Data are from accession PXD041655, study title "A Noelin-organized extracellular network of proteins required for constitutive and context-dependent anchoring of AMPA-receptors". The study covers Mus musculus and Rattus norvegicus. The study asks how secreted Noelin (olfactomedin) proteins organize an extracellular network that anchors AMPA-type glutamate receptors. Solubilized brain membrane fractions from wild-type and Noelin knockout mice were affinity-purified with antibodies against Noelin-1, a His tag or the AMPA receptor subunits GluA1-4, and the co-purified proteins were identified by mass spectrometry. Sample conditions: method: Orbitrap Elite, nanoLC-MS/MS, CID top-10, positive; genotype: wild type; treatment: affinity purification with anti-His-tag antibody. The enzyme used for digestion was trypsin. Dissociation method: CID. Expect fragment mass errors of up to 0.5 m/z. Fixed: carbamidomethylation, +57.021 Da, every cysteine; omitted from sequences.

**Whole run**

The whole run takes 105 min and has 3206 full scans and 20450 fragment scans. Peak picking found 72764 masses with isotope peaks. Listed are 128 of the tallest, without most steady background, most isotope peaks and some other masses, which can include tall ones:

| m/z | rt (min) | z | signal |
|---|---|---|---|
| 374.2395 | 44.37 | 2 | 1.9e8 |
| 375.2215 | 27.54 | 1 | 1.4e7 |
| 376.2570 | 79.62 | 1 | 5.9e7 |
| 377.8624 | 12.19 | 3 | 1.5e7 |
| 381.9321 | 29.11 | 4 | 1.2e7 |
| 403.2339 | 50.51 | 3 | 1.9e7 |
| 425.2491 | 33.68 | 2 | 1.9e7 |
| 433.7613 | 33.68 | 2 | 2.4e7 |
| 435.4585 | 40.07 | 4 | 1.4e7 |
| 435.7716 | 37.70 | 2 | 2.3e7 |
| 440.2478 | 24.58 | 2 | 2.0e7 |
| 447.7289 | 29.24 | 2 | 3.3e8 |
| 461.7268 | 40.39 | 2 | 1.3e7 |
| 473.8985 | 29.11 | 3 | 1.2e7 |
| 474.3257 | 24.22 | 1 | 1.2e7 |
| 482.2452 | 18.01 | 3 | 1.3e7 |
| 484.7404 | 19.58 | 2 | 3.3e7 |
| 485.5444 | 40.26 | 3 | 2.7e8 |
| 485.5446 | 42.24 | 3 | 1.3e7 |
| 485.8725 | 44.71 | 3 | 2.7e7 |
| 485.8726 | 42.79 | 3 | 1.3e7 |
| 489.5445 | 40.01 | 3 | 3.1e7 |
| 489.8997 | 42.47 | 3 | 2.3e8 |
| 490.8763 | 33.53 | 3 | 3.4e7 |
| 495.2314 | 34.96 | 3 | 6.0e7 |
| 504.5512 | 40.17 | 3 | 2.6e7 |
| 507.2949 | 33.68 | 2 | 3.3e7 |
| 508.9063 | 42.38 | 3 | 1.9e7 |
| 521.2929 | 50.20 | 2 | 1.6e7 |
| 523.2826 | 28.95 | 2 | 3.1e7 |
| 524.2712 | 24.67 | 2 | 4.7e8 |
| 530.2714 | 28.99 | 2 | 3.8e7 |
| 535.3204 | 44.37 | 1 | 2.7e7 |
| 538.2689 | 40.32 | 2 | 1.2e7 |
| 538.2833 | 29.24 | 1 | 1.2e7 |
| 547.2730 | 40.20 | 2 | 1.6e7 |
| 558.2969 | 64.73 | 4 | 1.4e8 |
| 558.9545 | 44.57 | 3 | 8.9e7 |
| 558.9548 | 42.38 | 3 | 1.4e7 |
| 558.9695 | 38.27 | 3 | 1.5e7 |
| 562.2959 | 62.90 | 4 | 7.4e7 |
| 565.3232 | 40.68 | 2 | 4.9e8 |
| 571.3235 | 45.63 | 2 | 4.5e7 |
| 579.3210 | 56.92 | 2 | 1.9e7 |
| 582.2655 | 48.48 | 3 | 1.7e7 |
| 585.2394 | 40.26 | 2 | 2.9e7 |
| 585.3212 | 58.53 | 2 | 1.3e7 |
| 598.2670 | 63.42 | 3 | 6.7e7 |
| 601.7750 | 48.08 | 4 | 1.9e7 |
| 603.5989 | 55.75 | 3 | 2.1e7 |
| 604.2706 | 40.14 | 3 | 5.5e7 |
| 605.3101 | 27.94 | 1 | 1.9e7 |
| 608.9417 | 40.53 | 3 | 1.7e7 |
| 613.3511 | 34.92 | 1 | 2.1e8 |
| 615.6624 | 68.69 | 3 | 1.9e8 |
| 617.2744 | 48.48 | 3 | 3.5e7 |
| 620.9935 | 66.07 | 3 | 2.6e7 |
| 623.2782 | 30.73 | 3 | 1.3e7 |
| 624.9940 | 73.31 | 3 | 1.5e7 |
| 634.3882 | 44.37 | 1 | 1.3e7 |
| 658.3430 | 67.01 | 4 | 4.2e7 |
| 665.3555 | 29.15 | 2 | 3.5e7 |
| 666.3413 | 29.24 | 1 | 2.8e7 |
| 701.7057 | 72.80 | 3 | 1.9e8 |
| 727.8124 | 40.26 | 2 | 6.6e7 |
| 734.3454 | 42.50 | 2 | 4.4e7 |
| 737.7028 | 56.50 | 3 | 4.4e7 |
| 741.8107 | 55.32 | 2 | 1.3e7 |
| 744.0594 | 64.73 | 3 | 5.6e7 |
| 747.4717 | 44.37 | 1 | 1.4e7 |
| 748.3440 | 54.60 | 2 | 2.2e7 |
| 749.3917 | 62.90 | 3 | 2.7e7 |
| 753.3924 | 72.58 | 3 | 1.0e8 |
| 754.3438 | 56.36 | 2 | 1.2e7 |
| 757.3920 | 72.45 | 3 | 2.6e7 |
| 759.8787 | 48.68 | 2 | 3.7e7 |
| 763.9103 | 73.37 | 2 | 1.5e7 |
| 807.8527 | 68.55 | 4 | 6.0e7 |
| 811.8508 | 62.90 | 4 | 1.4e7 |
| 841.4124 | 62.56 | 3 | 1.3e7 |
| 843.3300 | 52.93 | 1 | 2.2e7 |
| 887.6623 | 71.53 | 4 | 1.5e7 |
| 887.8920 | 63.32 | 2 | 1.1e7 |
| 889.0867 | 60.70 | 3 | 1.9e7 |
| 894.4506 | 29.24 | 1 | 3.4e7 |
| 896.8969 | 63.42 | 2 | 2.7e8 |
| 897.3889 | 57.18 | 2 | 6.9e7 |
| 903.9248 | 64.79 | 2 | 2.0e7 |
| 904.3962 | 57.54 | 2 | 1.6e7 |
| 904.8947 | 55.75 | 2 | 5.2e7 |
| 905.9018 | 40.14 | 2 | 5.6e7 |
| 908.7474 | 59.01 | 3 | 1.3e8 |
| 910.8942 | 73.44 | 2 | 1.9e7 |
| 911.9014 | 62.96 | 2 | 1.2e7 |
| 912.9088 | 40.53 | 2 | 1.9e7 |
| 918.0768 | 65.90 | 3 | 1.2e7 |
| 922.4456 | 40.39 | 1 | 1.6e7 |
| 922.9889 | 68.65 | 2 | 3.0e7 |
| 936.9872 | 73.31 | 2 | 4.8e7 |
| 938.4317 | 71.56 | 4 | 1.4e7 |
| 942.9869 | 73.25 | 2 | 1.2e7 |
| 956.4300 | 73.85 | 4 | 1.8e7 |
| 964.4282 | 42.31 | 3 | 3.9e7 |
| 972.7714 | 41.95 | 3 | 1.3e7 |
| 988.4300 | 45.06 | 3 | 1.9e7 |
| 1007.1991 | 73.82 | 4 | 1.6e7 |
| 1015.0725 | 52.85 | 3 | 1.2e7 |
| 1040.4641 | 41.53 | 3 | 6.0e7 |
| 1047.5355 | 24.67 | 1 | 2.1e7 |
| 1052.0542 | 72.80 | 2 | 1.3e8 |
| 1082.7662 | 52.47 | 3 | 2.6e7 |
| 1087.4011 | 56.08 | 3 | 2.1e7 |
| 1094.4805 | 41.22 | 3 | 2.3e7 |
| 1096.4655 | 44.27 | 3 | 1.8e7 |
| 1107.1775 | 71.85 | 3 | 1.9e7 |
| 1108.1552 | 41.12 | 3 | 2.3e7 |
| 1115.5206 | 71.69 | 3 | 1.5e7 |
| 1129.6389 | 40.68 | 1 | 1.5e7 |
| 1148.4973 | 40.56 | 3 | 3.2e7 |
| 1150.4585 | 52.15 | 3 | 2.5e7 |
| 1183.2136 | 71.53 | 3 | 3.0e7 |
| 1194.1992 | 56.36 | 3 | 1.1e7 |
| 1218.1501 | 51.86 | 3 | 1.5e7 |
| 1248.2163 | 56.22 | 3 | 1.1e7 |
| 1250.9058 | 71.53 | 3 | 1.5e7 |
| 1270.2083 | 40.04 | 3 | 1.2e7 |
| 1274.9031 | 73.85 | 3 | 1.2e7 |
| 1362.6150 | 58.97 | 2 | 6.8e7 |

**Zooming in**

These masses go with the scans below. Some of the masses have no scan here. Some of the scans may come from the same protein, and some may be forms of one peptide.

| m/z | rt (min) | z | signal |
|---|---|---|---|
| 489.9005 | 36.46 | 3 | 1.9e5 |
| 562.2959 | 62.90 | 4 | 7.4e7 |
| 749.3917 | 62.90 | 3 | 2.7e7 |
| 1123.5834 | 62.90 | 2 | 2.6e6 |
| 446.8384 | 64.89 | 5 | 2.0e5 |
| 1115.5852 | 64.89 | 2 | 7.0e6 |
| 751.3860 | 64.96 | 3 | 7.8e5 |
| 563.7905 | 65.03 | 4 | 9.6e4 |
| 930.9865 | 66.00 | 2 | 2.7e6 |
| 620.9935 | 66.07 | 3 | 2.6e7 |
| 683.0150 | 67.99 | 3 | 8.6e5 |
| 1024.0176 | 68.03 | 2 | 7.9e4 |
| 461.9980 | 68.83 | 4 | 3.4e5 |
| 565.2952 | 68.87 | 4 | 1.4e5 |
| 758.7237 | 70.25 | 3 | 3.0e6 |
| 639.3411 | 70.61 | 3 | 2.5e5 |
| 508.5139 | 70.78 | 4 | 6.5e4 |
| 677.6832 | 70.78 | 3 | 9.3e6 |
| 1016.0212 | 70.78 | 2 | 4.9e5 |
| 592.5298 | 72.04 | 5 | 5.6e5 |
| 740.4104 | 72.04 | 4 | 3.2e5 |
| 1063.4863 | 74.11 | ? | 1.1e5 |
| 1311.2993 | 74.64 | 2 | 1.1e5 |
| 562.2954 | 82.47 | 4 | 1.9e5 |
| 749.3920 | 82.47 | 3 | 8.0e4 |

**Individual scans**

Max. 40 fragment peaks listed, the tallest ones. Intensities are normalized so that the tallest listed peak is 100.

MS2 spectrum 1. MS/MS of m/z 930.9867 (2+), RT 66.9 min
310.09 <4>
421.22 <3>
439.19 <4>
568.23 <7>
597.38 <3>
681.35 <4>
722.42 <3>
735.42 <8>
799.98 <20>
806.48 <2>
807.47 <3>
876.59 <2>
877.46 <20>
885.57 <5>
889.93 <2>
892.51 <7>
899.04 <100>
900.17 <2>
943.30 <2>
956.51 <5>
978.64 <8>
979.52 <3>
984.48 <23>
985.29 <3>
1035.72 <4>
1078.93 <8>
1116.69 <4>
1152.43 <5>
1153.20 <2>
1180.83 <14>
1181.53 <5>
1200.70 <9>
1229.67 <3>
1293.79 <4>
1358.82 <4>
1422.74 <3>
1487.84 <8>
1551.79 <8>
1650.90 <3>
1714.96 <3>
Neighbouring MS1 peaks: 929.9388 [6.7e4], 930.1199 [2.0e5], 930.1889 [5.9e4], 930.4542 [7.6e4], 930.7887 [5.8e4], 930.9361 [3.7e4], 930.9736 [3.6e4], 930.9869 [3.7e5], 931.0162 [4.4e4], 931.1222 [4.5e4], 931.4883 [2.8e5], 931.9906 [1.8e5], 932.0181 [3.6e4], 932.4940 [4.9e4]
Peak labels: 310.09 -> y2 | 439.19 -> y3 | 568.23 -> y4 | 681.35 -> y5 | 877.46 -> y7 | 1200.70 -> y10 | 735.42 -> y12++ | 799.98 -> y13++ | 984.48 -> b8 | 1293.79 -> b11 | 1422.74 -> b12 | 1551.79 -> b13 | 1714.96 -> b14 | 421.22 -> y3-H2O | 956.51 -> a8 | 985.29 -> b8 isotope
Assignment: M(+15.99)DELRPLIPVLEEYK [high, 99%]
Source protein: Noelin (Olfm1, O88998)

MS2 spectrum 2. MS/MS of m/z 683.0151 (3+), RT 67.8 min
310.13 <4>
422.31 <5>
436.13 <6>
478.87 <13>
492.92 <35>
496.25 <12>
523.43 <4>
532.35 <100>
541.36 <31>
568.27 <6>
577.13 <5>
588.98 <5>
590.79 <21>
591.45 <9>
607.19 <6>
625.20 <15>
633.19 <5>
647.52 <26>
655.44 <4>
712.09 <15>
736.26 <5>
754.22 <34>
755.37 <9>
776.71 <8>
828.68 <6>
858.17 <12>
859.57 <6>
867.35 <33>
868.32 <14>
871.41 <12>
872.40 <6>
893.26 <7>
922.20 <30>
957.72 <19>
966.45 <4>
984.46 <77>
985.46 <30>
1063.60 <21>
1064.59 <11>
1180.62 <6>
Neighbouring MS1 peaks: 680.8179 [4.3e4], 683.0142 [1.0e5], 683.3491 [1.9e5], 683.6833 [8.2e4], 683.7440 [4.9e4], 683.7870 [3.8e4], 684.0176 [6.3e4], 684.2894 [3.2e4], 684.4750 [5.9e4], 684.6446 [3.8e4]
Compared with scan 1, this peptide measures about 186.06 Da heavier. The peaks in common include scan 1's b8. Shifted by that mass, divided by the ion's charge: that scan's y2 to 496.25 (y4 here), y3 to 625.20 (y5 here), y4 to 754.22 (y6 here), y5 to 867.35 (y7 here), y12++ to 828.68 (y14++ here).
Peak labels: 496.25 -> y4 | 625.20 -> y5 | 754.22 -> y6 | 867.35 -> y7 | 966.45 -> y8 | 532.35 -> y9++ | 588.98 -> y10++ | 828.68 -> y14++ | 893.26 -> y15++ | 871.41 -> b7 | 436.13 -> b7++ | 984.46 -> b8 | 492.92 -> b8++ | 541.36 -> b9++ | 1180.62 -> b10 | 590.79 -> b10++ | 647.52 -> b11++ | 712.09 -> b12++ | 776.71 -> b13++ | 858.17 -> b14++ | 922.20 -> b15++ | 957.72 -> b16++ | 607.19 -> y5-H2O | 736.26 -> y6-H2O | 523.43 -> y9-H2O++ | 1063.60 -> y9 or b9-H2O | 755.37 -> y6 isotope | 868.32 -> y7 isotope | 872.40 -> b7 isotope | 985.46 -> b8 isotope
Assignment: M(+15.99)DELRPLIPVLEEYKAD [high, 99%]
Source protein: Noelin (Olfm1, O88998)

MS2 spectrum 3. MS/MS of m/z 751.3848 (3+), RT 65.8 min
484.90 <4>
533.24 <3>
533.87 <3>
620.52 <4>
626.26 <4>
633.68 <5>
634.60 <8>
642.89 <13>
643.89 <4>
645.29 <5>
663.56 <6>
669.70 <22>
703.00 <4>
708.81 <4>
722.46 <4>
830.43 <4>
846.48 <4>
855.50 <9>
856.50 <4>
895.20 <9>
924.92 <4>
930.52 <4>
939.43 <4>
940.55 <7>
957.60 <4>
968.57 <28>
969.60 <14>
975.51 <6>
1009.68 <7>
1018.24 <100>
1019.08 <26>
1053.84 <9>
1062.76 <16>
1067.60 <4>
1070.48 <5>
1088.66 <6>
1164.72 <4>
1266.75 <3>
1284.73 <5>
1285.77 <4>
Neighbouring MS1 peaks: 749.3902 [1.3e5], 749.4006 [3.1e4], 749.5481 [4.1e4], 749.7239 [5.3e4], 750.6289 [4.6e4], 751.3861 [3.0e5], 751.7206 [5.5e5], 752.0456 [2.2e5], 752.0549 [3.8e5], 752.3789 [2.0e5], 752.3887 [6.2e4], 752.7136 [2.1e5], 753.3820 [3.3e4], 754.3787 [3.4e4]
Peak labels: 846.48 -> y7 | 975.51 -> y8 | 1088.66 -> y9 | 1284.73 -> y11 | 642.89 -> y11++ | 669.70 -> y17+++ | 645.29 -> b5 | 855.50 -> b7 | 968.57 -> b8 | 484.90 -> b8++ | 1164.72 -> b10 | 1018.24 -> b17++ | 1053.84 -> b18++ | 940.55 -> a8 | 856.50 -> b7 isotope | 969.60 -> b8 isotope | 1285.77 -> y11 isotope
Assignment: MDELRPLIPVLEEYKADAK with a sodium ion in place of a proton (+21.982 Da); the site is not settled [fairly high, 90%]
Source protein: Noelin (Olfm1, O88998)

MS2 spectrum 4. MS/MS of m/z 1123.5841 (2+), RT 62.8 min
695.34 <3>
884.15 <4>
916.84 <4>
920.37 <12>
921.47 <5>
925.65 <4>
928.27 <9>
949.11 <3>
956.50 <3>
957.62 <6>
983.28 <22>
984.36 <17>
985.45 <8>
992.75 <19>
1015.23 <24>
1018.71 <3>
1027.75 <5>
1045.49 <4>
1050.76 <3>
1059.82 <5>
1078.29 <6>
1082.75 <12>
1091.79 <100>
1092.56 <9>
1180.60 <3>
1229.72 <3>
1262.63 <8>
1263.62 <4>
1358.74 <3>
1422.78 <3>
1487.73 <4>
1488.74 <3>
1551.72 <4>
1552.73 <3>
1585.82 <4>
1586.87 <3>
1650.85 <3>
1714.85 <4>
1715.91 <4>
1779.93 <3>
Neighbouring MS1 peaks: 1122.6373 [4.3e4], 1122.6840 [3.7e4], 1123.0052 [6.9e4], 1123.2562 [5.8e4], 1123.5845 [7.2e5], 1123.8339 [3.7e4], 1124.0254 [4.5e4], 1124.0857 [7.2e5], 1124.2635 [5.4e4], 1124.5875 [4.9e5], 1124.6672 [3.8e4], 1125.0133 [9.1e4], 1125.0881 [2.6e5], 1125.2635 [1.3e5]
Compared with scan 2, the neutral mass is about 199.13 Da heavier. The peaks in common include that scan's b10. Shifted by that mass, divided by the ion's charge: that scan's y4 to 695.34 (y6 here), y14++ to 928.27 (y16++ here), y15++ to 992.75 (y17++ here).
Peak labels: 695.34 -> y6 | 1262.63 -> y11 | 1585.82 -> y14 | 928.27 -> y16++ | 992.75 -> y17++ | 1180.60 -> b10 | 1422.78 -> b12 | 1551.72 -> b13 | 1714.85 -> b14 | 1015.23 -> b17++ | 1358.74 -> y12-NH3 | 956.50 -> a8 | 1263.62 -> y11 isotope | 1552.73 -> b13 isotope | 1586.87 -> y14 isotope | 1715.91 -> b14 isotope
Assignment: M(+15.99)DELRPLIPVLEEYKADAK [high, 99%]
Source protein: Noelin (Olfm1, O88998)

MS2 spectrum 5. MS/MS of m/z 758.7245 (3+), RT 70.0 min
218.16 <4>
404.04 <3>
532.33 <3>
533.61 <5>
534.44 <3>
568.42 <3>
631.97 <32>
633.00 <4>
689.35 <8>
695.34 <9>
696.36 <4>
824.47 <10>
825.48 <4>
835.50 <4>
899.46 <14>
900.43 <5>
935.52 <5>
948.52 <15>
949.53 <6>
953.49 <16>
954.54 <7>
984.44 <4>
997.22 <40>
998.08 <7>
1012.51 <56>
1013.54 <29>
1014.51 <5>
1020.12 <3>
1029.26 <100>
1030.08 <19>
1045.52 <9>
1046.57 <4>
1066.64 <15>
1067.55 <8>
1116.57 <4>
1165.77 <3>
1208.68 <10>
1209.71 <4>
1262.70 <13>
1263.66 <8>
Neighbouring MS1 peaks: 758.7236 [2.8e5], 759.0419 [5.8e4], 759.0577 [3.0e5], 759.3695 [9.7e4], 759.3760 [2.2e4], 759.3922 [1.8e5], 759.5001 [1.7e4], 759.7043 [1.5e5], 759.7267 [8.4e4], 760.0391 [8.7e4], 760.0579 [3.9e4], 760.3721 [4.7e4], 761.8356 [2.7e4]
Compared with scan 4, this peptide measures about 28.00 Da heavier. Recurring here: that scan's y6 and y11. Moved by the same mass, divided by the ion's charge: that scan's b10 to 1208.68, b17++ to 1029.26.
Peak labels: 218.16 -> y2 | 532.33 -> y5 | 695.34 -> y6 | 824.47 -> y7 | 953.49 -> y8 | 1066.64 -> y9 | 1165.77 -> y10 | 1262.70 -> y11 | 631.97 -> y11++ | 689.35 -> b5 | 899.46 -> b7 | 1012.51 -> b8 | 1208.68 -> b10 | 1029.26 -> b17++ | 935.52 -> y8-H2O | 1020.12 -> b17-H2O++ | 696.36 -> y6 isotope | 825.48 -> y7 isotope | 900.43 -> b7 isotope | 954.54 -> y8 isotope | 1013.54 -> b8 isotope | 1067.55 -> y9 isotope | 1209.71 -> b10 isotope | 1263.66 -> y11 isotope
Assignment: (+27.99)-M(+15.99)DELRPLIPVLEEYKADAK [medium, 80%]; else another sequence or form [very low, 20%]
Source protein: Noelin (Olfm1, O88998), if the peptide is right

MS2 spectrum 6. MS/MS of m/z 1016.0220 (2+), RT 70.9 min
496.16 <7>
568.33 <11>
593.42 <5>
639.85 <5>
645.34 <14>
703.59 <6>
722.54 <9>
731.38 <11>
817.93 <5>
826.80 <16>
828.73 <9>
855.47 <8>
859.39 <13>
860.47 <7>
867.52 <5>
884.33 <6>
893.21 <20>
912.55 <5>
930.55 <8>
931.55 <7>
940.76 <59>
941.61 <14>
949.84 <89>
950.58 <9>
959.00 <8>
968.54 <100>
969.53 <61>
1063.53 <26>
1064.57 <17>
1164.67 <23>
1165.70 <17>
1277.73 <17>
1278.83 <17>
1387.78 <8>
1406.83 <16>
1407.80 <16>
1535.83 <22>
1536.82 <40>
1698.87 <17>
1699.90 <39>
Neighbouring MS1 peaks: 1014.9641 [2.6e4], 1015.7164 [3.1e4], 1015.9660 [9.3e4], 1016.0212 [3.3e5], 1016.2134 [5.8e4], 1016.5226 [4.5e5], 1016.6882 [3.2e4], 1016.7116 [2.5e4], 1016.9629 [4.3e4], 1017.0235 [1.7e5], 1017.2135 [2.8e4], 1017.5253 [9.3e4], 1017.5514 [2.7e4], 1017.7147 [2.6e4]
Relative to scan 2, this peptide measures about 15.99 Da lighter. Recurring here: scan 2's y4, y7, y14++ and y15++. Shifted by that mass, divided by the ion's charge: that scan's b7 to 855.47, b8 to 968.54, b10 to 1164.67, b11++ to 639.85.
Peak labels: 496.16 -> y4 | 867.52 -> y7 | 1063.53 -> y9 | 828.73 -> y14++ | 893.21 -> y15++ | 645.34 -> b5 | 855.47 -> b7 | 968.54 -> b8 | 1164.67 -> b10 | 1277.73 -> b11 | 639.85 -> b11++ | 1406.83 -> b12 | 1535.83 -> b13 | 1698.87 -> b14 | 940.76 -> b16-H2O++ | 950.58 -> y16++ or b8-H2O | 969.53 -> b8 isotope | 1064.57 -> y9 isotope | 1165.70 -> b10 isotope | 1278.83 -> b11 isotope | 1407.80 -> b12 isotope
Assignment: MDELRPLIPVLEEYKAD [high, 99%]
Source protein: Noelin (Olfm1, O88998)

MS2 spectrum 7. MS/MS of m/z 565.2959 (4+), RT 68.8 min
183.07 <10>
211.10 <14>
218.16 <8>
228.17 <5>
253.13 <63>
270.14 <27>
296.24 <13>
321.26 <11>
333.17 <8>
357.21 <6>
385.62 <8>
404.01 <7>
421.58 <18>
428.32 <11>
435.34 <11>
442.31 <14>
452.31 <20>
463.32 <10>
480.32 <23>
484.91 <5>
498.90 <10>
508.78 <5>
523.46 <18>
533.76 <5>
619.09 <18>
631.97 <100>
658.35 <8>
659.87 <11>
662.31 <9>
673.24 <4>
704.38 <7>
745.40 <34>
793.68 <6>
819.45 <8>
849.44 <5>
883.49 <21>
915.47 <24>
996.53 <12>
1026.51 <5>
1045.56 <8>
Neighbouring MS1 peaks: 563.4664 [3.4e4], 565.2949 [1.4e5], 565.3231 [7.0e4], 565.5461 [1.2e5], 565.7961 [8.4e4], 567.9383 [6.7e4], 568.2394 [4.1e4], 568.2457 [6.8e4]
Peak labels: 218.16 -> y2 | 333.17 -> y3 | 533.76 -> y9++ | 631.97 -> y11++ | 421.58 -> y11+++ | 745.40 -> y13++ | 793.68 -> y14++ | 662.31 -> y17+++ | 404.01 -> b3 | 673.24 -> b5 | 385.62 -> b6++ | 883.49 -> b7 | 442.31 -> b7++ | 996.53 -> b8 | 498.90 -> b8++ | 619.09 -> y16+++ or b15+++
Assignment: (+27.99)-MDELRPLIPVLEEYKADAK [medium, 75%]; else another sequence or form [very low, 25%]
Source protein: Noelin (Olfm1, O88998), if the peptide is right

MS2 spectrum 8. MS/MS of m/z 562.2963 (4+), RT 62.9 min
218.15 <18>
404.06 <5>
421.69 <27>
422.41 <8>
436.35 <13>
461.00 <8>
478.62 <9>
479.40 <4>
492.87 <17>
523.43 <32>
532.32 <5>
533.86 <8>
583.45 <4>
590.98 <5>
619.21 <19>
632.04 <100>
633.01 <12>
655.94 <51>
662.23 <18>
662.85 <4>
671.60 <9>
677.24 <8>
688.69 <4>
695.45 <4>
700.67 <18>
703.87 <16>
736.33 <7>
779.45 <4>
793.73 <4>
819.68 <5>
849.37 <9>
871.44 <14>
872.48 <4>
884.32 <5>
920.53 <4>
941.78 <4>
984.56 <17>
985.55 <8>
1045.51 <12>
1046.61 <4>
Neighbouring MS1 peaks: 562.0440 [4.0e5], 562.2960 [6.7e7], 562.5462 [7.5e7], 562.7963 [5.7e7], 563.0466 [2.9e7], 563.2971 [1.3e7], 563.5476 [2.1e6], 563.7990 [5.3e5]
Against scan 2, the neutral mass is about 199.13 Da heavier. Recurring here: that scan's b7, b7++, b8, b8++ and b10++. Shifted by that mass, divided by the ion's charge: that scan's y4 to 695.45 (y6 here), y9++ to 632.04 (y11++ here), y10++ to 688.69 (y12++ here).
Peak labels: 218.15 -> y2 | 532.32 -> y5 | 695.45 -> y6 | 533.86 -> y9++ | 583.45 -> y10++ | 632.04 -> y11++ | 421.69 -> y11+++ | 688.69 -> y12++ | 793.73 -> y14++ | 619.21 -> y16+++ | 662.23 -> y17+++ | 871.44 -> b7 | 436.35 -> b7++ | 984.56 -> b8 | 492.87 -> b8++ | 590.98 -> b10++ | 523.43 -> y14-H2O+++ | 677.24 -> b17+++ or y6-H2O | 700.67 -> y18+++ or b18+++ | 849.37 -> b14-H2O++ or b14-NH3++ | 872.48 -> b7 isotope | 985.55 -> b8 isotope
Assignment: M(+15.99)DELRPLIPVLEEYKADAK [high, 99%]
Source protein: Noelin (Olfm1, O88998)

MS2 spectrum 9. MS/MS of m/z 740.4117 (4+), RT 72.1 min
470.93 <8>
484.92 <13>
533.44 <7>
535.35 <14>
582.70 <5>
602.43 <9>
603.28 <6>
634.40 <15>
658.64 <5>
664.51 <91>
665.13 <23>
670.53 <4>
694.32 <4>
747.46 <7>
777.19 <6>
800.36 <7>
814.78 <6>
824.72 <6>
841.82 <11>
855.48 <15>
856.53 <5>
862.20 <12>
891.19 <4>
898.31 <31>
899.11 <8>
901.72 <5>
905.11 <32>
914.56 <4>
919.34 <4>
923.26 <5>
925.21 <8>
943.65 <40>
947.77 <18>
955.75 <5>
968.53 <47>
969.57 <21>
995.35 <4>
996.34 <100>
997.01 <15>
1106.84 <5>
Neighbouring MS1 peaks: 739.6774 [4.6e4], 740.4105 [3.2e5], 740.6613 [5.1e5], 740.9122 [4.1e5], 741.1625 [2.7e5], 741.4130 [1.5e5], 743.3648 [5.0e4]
Against scan 3, this peptide measures about 706.49 Da heavier. The peaks in common include scan 3's b7, b8 and b8++. Moved by the same mass, divided by the ion's charge: that scan's y11++ to 996.34 (y17++ here).
Peak labels: 535.35 -> y4 | 634.40 -> y5 | 747.46 -> y6 | 777.19 -> y13++ | 898.31 -> y15++ | 947.77 -> y16++ | 996.34 -> y17++ | 664.51 -> y17+++ | 862.20 -> y22+++ | 943.65 -> y24+++ | 855.48 -> b7 | 968.53 -> b8 | 484.92 -> b8++ | 533.44 -> b9++ | 1106.84 -> b19++ | 905.11 -> y23+++ or b15-H2O++ | 856.53 -> b7 isotope | 969.57 -> b8 isotope
Assignment: MDELRPLIPVLEEYKADAKLVLQFK [high, 99%]
Source protein: Noelin (Olfm1, O88998)

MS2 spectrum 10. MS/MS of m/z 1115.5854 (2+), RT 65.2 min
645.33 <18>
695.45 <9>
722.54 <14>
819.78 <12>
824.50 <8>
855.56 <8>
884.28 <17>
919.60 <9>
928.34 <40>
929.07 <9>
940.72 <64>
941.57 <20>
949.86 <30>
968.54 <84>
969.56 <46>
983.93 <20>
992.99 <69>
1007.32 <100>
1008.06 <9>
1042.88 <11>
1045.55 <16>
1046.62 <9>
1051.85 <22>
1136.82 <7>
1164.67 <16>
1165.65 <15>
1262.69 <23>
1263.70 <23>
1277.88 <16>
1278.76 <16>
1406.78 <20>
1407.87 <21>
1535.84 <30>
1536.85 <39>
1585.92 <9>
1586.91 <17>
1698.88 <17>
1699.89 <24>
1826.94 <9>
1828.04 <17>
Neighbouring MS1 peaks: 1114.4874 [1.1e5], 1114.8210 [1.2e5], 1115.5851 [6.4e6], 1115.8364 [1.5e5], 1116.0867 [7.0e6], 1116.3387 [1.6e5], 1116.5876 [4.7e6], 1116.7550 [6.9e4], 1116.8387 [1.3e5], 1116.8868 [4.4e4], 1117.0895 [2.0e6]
Compared with scan 4, this peptide measures about 16.00 Da lighter. The peaks in common include that scan's y6, y11, y14, y16++ and y17++. Shifted by that mass, divided by the ion's charge: scan 4's b10 to 1164.67, b12 to 1406.78, b13 to 1535.84, b14 to 1698.88, b17++ to 1007.32.
Peak labels: 695.45 -> y6 | 824.50 -> y7 | 1165.65 -> y10 | 1262.69 -> y11 | 1585.92 -> y14 | 928.34 -> y16++ | 992.99 -> y17++ | 645.33 -> b5 | 855.56 -> b7 | 968.54 -> b8 | 1164.67 -> b10 | 1277.88 -> b11 | 1406.78 -> b12 | 1535.84 -> b13 | 1698.88 -> b14 | 1826.94 -> b15 | 949.86 -> b16++ | 1007.32 -> b17++ | 1136.82 -> a10 | 969.56 -> b8 isotope | 1263.70 -> y11 isotope | 1407.87 -> b12 isotope
Assignment: MDELRPLIPVLEEYKADAK [high, 99%]
Source protein: Noelin (Olfm1, O88998)

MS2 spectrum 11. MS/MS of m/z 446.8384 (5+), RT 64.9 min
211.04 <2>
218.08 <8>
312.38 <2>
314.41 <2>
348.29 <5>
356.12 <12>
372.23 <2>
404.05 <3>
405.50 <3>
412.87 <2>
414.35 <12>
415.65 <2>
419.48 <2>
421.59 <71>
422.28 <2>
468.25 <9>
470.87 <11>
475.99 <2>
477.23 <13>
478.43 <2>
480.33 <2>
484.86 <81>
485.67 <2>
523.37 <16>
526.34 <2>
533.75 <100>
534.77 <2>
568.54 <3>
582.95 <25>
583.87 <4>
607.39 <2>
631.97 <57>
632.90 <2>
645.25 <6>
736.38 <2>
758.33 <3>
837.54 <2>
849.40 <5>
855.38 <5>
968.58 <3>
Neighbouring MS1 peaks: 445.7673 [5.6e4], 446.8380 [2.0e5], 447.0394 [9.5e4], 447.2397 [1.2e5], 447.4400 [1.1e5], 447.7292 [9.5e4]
The same neutral mass as scan 10, in a different charge state and at about the same time. The peaks in common include scan 10's b5, b7 and b8.
Peak labels: 218.08 -> y2 | 404.05 -> y4 | 348.29 -> y6++ | 477.23 -> y8++ | 356.12 -> y9+++ | 631.97 -> y11++ | 421.59 -> y11+++ | 645.25 -> b5 | 855.38 -> b7 | 968.58 -> b8 | 484.86 -> b8++ | 582.95 -> b10++ | 523.37 -> y14-H2O+++ | 533.75 -> y9++ or b9++
Assignment: MDELRPLIPVLEEYKADAK [high, 99%]
Source protein: Noelin (Olfm1, O88998)

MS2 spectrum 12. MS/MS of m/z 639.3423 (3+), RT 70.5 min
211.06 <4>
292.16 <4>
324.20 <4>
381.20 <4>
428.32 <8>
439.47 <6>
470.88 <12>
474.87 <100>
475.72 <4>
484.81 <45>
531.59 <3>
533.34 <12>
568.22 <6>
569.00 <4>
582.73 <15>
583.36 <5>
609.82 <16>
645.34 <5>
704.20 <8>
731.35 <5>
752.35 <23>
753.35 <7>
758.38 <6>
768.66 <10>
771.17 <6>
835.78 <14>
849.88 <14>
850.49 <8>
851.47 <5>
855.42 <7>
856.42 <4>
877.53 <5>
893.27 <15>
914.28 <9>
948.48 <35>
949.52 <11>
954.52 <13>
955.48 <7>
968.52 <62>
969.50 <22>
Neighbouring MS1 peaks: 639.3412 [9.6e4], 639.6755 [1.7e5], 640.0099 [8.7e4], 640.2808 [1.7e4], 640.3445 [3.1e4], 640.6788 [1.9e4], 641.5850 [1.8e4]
Relative to scan 6, this peptide measures about 115.02 Da lighter. The peaks in common include scan 6's b5, b7 and b8. Moved by the same mass, divided by the ion's charge: scan 6's b11++ to 582.73 (b10++ here), y4 to 381.20 (y3 here), y7 to 752.35 (y6 here), y9 to 948.48 (y8 here), y14++ to 771.17 (y13++ here).
Peak labels: 381.20 -> y3 | 752.35 -> y6 | 948.48 -> y8 | 474.87 -> y8++ | 531.59 -> y9++ | 771.17 -> y13++ | 835.78 -> y14++ | 893.27 -> y15++ | 645.34 -> b5 | 855.42 -> b7 | 428.32 -> b7++ | 968.52 -> b8 | 484.81 -> b8++ | 533.34 -> b9++ | 582.73 -> b10++ | 704.20 -> b12++ | 768.66 -> b13++ | 849.88 -> b14++ | 914.28 -> b15++ | 609.82 -> b15+++ | 753.35 -> y6 isotope | 856.42 -> b7 isotope | 949.52 -> y8 isotope | 969.50 -> b8 isotope
Assignment: MDELRPLIPVLEEYKA [high, 99%]
Source protein: Noelin (Olfm1, O88998)

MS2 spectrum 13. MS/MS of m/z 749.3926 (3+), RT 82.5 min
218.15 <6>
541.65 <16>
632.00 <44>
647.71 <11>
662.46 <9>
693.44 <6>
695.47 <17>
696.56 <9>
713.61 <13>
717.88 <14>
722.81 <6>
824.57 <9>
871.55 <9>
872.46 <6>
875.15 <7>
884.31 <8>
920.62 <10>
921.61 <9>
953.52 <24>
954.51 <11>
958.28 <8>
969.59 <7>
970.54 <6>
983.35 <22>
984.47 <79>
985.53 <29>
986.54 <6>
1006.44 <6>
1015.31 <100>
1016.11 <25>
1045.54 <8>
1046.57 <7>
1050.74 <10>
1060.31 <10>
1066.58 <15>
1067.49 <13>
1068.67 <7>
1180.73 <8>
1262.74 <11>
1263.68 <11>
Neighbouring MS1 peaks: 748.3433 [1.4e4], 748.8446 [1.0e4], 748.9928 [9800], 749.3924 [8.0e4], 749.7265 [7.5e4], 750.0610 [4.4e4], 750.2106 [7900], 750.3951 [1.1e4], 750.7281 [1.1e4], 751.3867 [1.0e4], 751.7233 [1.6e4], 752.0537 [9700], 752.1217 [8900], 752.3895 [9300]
The same neutral mass as scan 8, at another charge, but 20 min later. The peaks in common include that scan's b8, y2, y6, y11++ and y17+++.
Peak labels: 218.15 -> y2 | 695.47 -> y6 | 824.57 -> y7 | 953.52 -> y8 | 1066.58 -> y9 | 1262.74 -> y11 | 632.00 -> y11++ | 662.46 -> y17+++ | 984.47 -> b8 | 541.65 -> b9++ | 1180.73 -> b10 | 647.71 -> b11++ | 1015.31 -> b17++ | 871.55 -> b7 or y15++ | 696.56 -> y6 isotope | 954.51 -> y8 isotope | 985.53 -> b8 isotope
Assignment: M(+15.99)DELRPLIPVLEEYKADAK [high, 99%]
Source protein: Noelin (Olfm1, O88998)

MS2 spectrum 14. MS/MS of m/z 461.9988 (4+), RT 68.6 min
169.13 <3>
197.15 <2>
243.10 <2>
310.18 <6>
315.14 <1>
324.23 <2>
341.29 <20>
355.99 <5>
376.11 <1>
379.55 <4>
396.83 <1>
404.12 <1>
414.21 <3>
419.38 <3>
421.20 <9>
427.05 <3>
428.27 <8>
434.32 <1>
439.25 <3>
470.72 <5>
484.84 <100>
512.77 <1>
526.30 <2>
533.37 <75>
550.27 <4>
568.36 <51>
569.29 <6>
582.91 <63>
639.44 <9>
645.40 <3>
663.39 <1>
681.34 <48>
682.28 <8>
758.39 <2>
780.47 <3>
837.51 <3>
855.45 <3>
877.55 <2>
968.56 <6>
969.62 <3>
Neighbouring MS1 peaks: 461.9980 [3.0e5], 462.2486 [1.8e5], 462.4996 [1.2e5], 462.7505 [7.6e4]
Relative to scan 1, this peptide measures about 15.99 Da lighter. Recurring here: scan 1's y2, y4, y5 and y7. Moved by the same mass: scan 1's b8 to 968.56.
Peak labels: 310.18 -> y2 | 568.36 -> y4 | 681.34 -> y5 | 341.29 -> y5++ | 780.47 -> y6 | 877.55 -> y7 | 376.11 -> b3 | 645.40 -> b5 | 855.45 -> b7 | 428.27 -> b7++ | 968.56 -> b8 | 484.84 -> b8++ | 533.37 -> b9++ | 582.91 -> b10++ | 639.44 -> b11++ | 421.20 -> y3-H2O | 550.27 -> y4-H2O | 837.51 -> b7-H2O | 419.38 -> b7-H2O++ | 569.29 -> y4 isotope | 682.28 -> y5 isotope | 969.62 -> b8 isotope
Assignment: MDELRPLIPVLEEYK [high, 99%]
Source protein: Noelin (Olfm1, O88998)

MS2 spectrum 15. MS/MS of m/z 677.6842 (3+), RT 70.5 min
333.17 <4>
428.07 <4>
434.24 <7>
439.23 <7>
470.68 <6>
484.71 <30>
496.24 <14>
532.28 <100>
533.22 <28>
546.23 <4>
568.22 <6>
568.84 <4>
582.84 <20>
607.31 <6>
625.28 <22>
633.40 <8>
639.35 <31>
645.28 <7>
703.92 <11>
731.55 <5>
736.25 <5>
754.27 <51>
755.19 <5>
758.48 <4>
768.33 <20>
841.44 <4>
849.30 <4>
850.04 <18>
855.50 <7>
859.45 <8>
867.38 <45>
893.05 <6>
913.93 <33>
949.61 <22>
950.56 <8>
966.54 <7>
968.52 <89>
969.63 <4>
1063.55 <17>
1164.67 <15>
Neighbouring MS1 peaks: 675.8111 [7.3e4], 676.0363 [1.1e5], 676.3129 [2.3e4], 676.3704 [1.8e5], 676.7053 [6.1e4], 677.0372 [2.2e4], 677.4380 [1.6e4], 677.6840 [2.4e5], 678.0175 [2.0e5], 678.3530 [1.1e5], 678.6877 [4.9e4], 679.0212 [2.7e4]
Same neutral mass as scan 6, in a different charge state and at about the same time. Shared peaks include that scan's b5, b7, b8, b10, y4, y7, y9 and y15++.
Peak labels: 333.17 -> y3 | 496.24 -> y4 | 625.28 -> y5 | 754.27 -> y6 | 867.38 -> y7 | 434.24 -> y7++ | 966.54 -> y8 | 1063.55 -> y9 | 532.28 -> y9++ | 893.05 -> y15++ | 645.28 -> b5 | 855.50 -> b7 | 968.52 -> b8 | 484.71 -> b8++ | 1164.67 -> b10 | 582.84 -> b10++ | 639.35 -> b11++ | 703.92 -> b12++ | 768.33 -> b13++ | 850.04 -> b14++ | 913.93 -> b15++ | 949.61 -> b16++ | 607.31 -> y5-H2O | 736.25 -> y6-H2O | 849.30 -> y7-H2O | 755.19 -> y6 isotope | 969.63 -> b8 isotope
Assignment: MDELRPLIPVLEEYKAD [high, 99%]
Source protein: Noelin (Olfm1, O88998)

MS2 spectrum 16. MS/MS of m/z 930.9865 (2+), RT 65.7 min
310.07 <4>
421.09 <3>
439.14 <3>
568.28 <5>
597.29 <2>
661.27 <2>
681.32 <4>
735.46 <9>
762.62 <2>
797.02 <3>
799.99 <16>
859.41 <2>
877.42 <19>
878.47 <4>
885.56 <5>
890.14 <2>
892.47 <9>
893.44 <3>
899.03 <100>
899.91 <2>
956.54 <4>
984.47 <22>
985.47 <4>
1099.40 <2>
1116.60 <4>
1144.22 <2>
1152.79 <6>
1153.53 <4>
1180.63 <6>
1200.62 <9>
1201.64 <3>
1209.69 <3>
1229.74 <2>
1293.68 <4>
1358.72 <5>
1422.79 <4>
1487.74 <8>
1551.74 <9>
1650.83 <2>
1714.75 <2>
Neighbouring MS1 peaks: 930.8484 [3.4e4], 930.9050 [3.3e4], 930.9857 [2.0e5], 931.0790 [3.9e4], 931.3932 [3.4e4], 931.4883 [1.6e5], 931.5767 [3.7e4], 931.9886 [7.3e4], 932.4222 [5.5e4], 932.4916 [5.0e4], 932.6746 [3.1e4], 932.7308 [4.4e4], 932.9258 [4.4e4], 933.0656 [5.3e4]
Same precursor as scan 1. Recurring here: that scan's y2, y3, y4, y5, y7, y10, y12++ and y13++.
Peak labels: 310.07 -> y2 | 439.14 -> y3 | 568.28 -> y4 | 681.32 -> y5 | 877.42 -> y7 | 1200.62 -> y10 | 735.46 -> y12++ | 799.99 -> y13++ | 661.27 -> b5 | 984.47 -> b8 | 1180.63 -> b10 | 1293.68 -> b11 | 1422.79 -> b12 | 1551.74 -> b13 | 1714.75 -> b14 | 421.09 -> y3-H2O | 859.41 -> y7-H2O | 956.54 -> a8 | 878.47 -> y7 isotope | 985.47 -> b8 isotope | 1201.64 -> y10 isotope
Assignment: M(+15.99)DELRPLIPVLEEYK [high, 99%]
Source protein: Noelin (Olfm1, O88998)

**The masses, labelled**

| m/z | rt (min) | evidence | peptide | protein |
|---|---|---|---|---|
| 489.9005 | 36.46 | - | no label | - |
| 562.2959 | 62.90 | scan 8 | M(+15.99)DELRPLIPVLEEYKADAK | Olfm1 |
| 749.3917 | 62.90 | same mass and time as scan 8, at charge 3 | M(+15.99)DELRPLIPVLEEYKADAK | Olfm1 |
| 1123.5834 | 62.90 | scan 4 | M(+15.99)DELRPLIPVLEEYKADAK | Olfm1 |
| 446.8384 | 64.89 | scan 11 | MDELRPLIPVLEEYKADAK | Olfm1 |
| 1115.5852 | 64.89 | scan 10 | MDELRPLIPVLEEYKADAK | Olfm1 |
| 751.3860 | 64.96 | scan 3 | MDELRPLIPVLEEYKADAK with a sodium ion in place of a proton (+21.982 Da) (unlocalised) | Olfm1 |
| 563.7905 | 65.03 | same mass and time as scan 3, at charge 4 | MDELRPLIPVLEEYKADAK with a sodium ion in place of a proton (+21.982 Da); the site is not settled | Olfm1 |
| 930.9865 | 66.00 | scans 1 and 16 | M(+15.99)DELRPLIPVLEEYK | Olfm1 |
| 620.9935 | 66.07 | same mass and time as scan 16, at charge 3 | M(+15.99)DELRPLIPVLEEYK | Olfm1 |
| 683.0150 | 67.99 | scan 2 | M(+15.99)DELRPLIPVLEEYKAD | Olfm1 |
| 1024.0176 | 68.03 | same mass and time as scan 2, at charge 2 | M(+15.99)DELRPLIPVLEEYKAD | Olfm1 |
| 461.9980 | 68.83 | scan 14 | MDELRPLIPVLEEYK | Olfm1 |
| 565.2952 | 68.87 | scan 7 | (+27.99)-MDELRPLIPVLEEYKADAK (uncertain) | Olfm1, if the peptide is right |
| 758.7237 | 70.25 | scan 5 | (+27.99)-M(+15.99)DELRPLIPVLEEYKADAK (uncertain) | Olfm1, if the peptide is right |
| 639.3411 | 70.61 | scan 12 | MDELRPLIPVLEEYKA | Olfm1 |
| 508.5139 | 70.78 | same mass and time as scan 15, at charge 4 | MDELRPLIPVLEEYKAD | Olfm1 |
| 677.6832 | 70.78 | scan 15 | MDELRPLIPVLEEYKAD | Olfm1 |
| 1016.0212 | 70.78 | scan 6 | MDELRPLIPVLEEYKAD | Olfm1 |
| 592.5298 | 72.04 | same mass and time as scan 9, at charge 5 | MDELRPLIPVLEEYKADAKLVLQFK | Olfm1 |
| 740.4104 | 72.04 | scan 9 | MDELRPLIPVLEEYKADAKLVLQFK | Olfm1 |
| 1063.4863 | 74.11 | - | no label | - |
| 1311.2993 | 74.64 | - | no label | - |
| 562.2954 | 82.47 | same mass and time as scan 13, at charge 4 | M(+15.99)DELRPLIPVLEEYKADAK | Olfm1 |
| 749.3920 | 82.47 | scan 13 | M(+15.99)DELRPLIPVLEEYKADAK | Olfm1 |

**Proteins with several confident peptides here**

- Scans 1, 2, 3, 4, 6, 8, 9, 10, 11, 12, 13, 14, 15 and 16: 5 peptides of Noelin (Olfm1, O88998). These scans cover residues 158-182 of its 485 residues. Scans 5 and 7 may belong here too.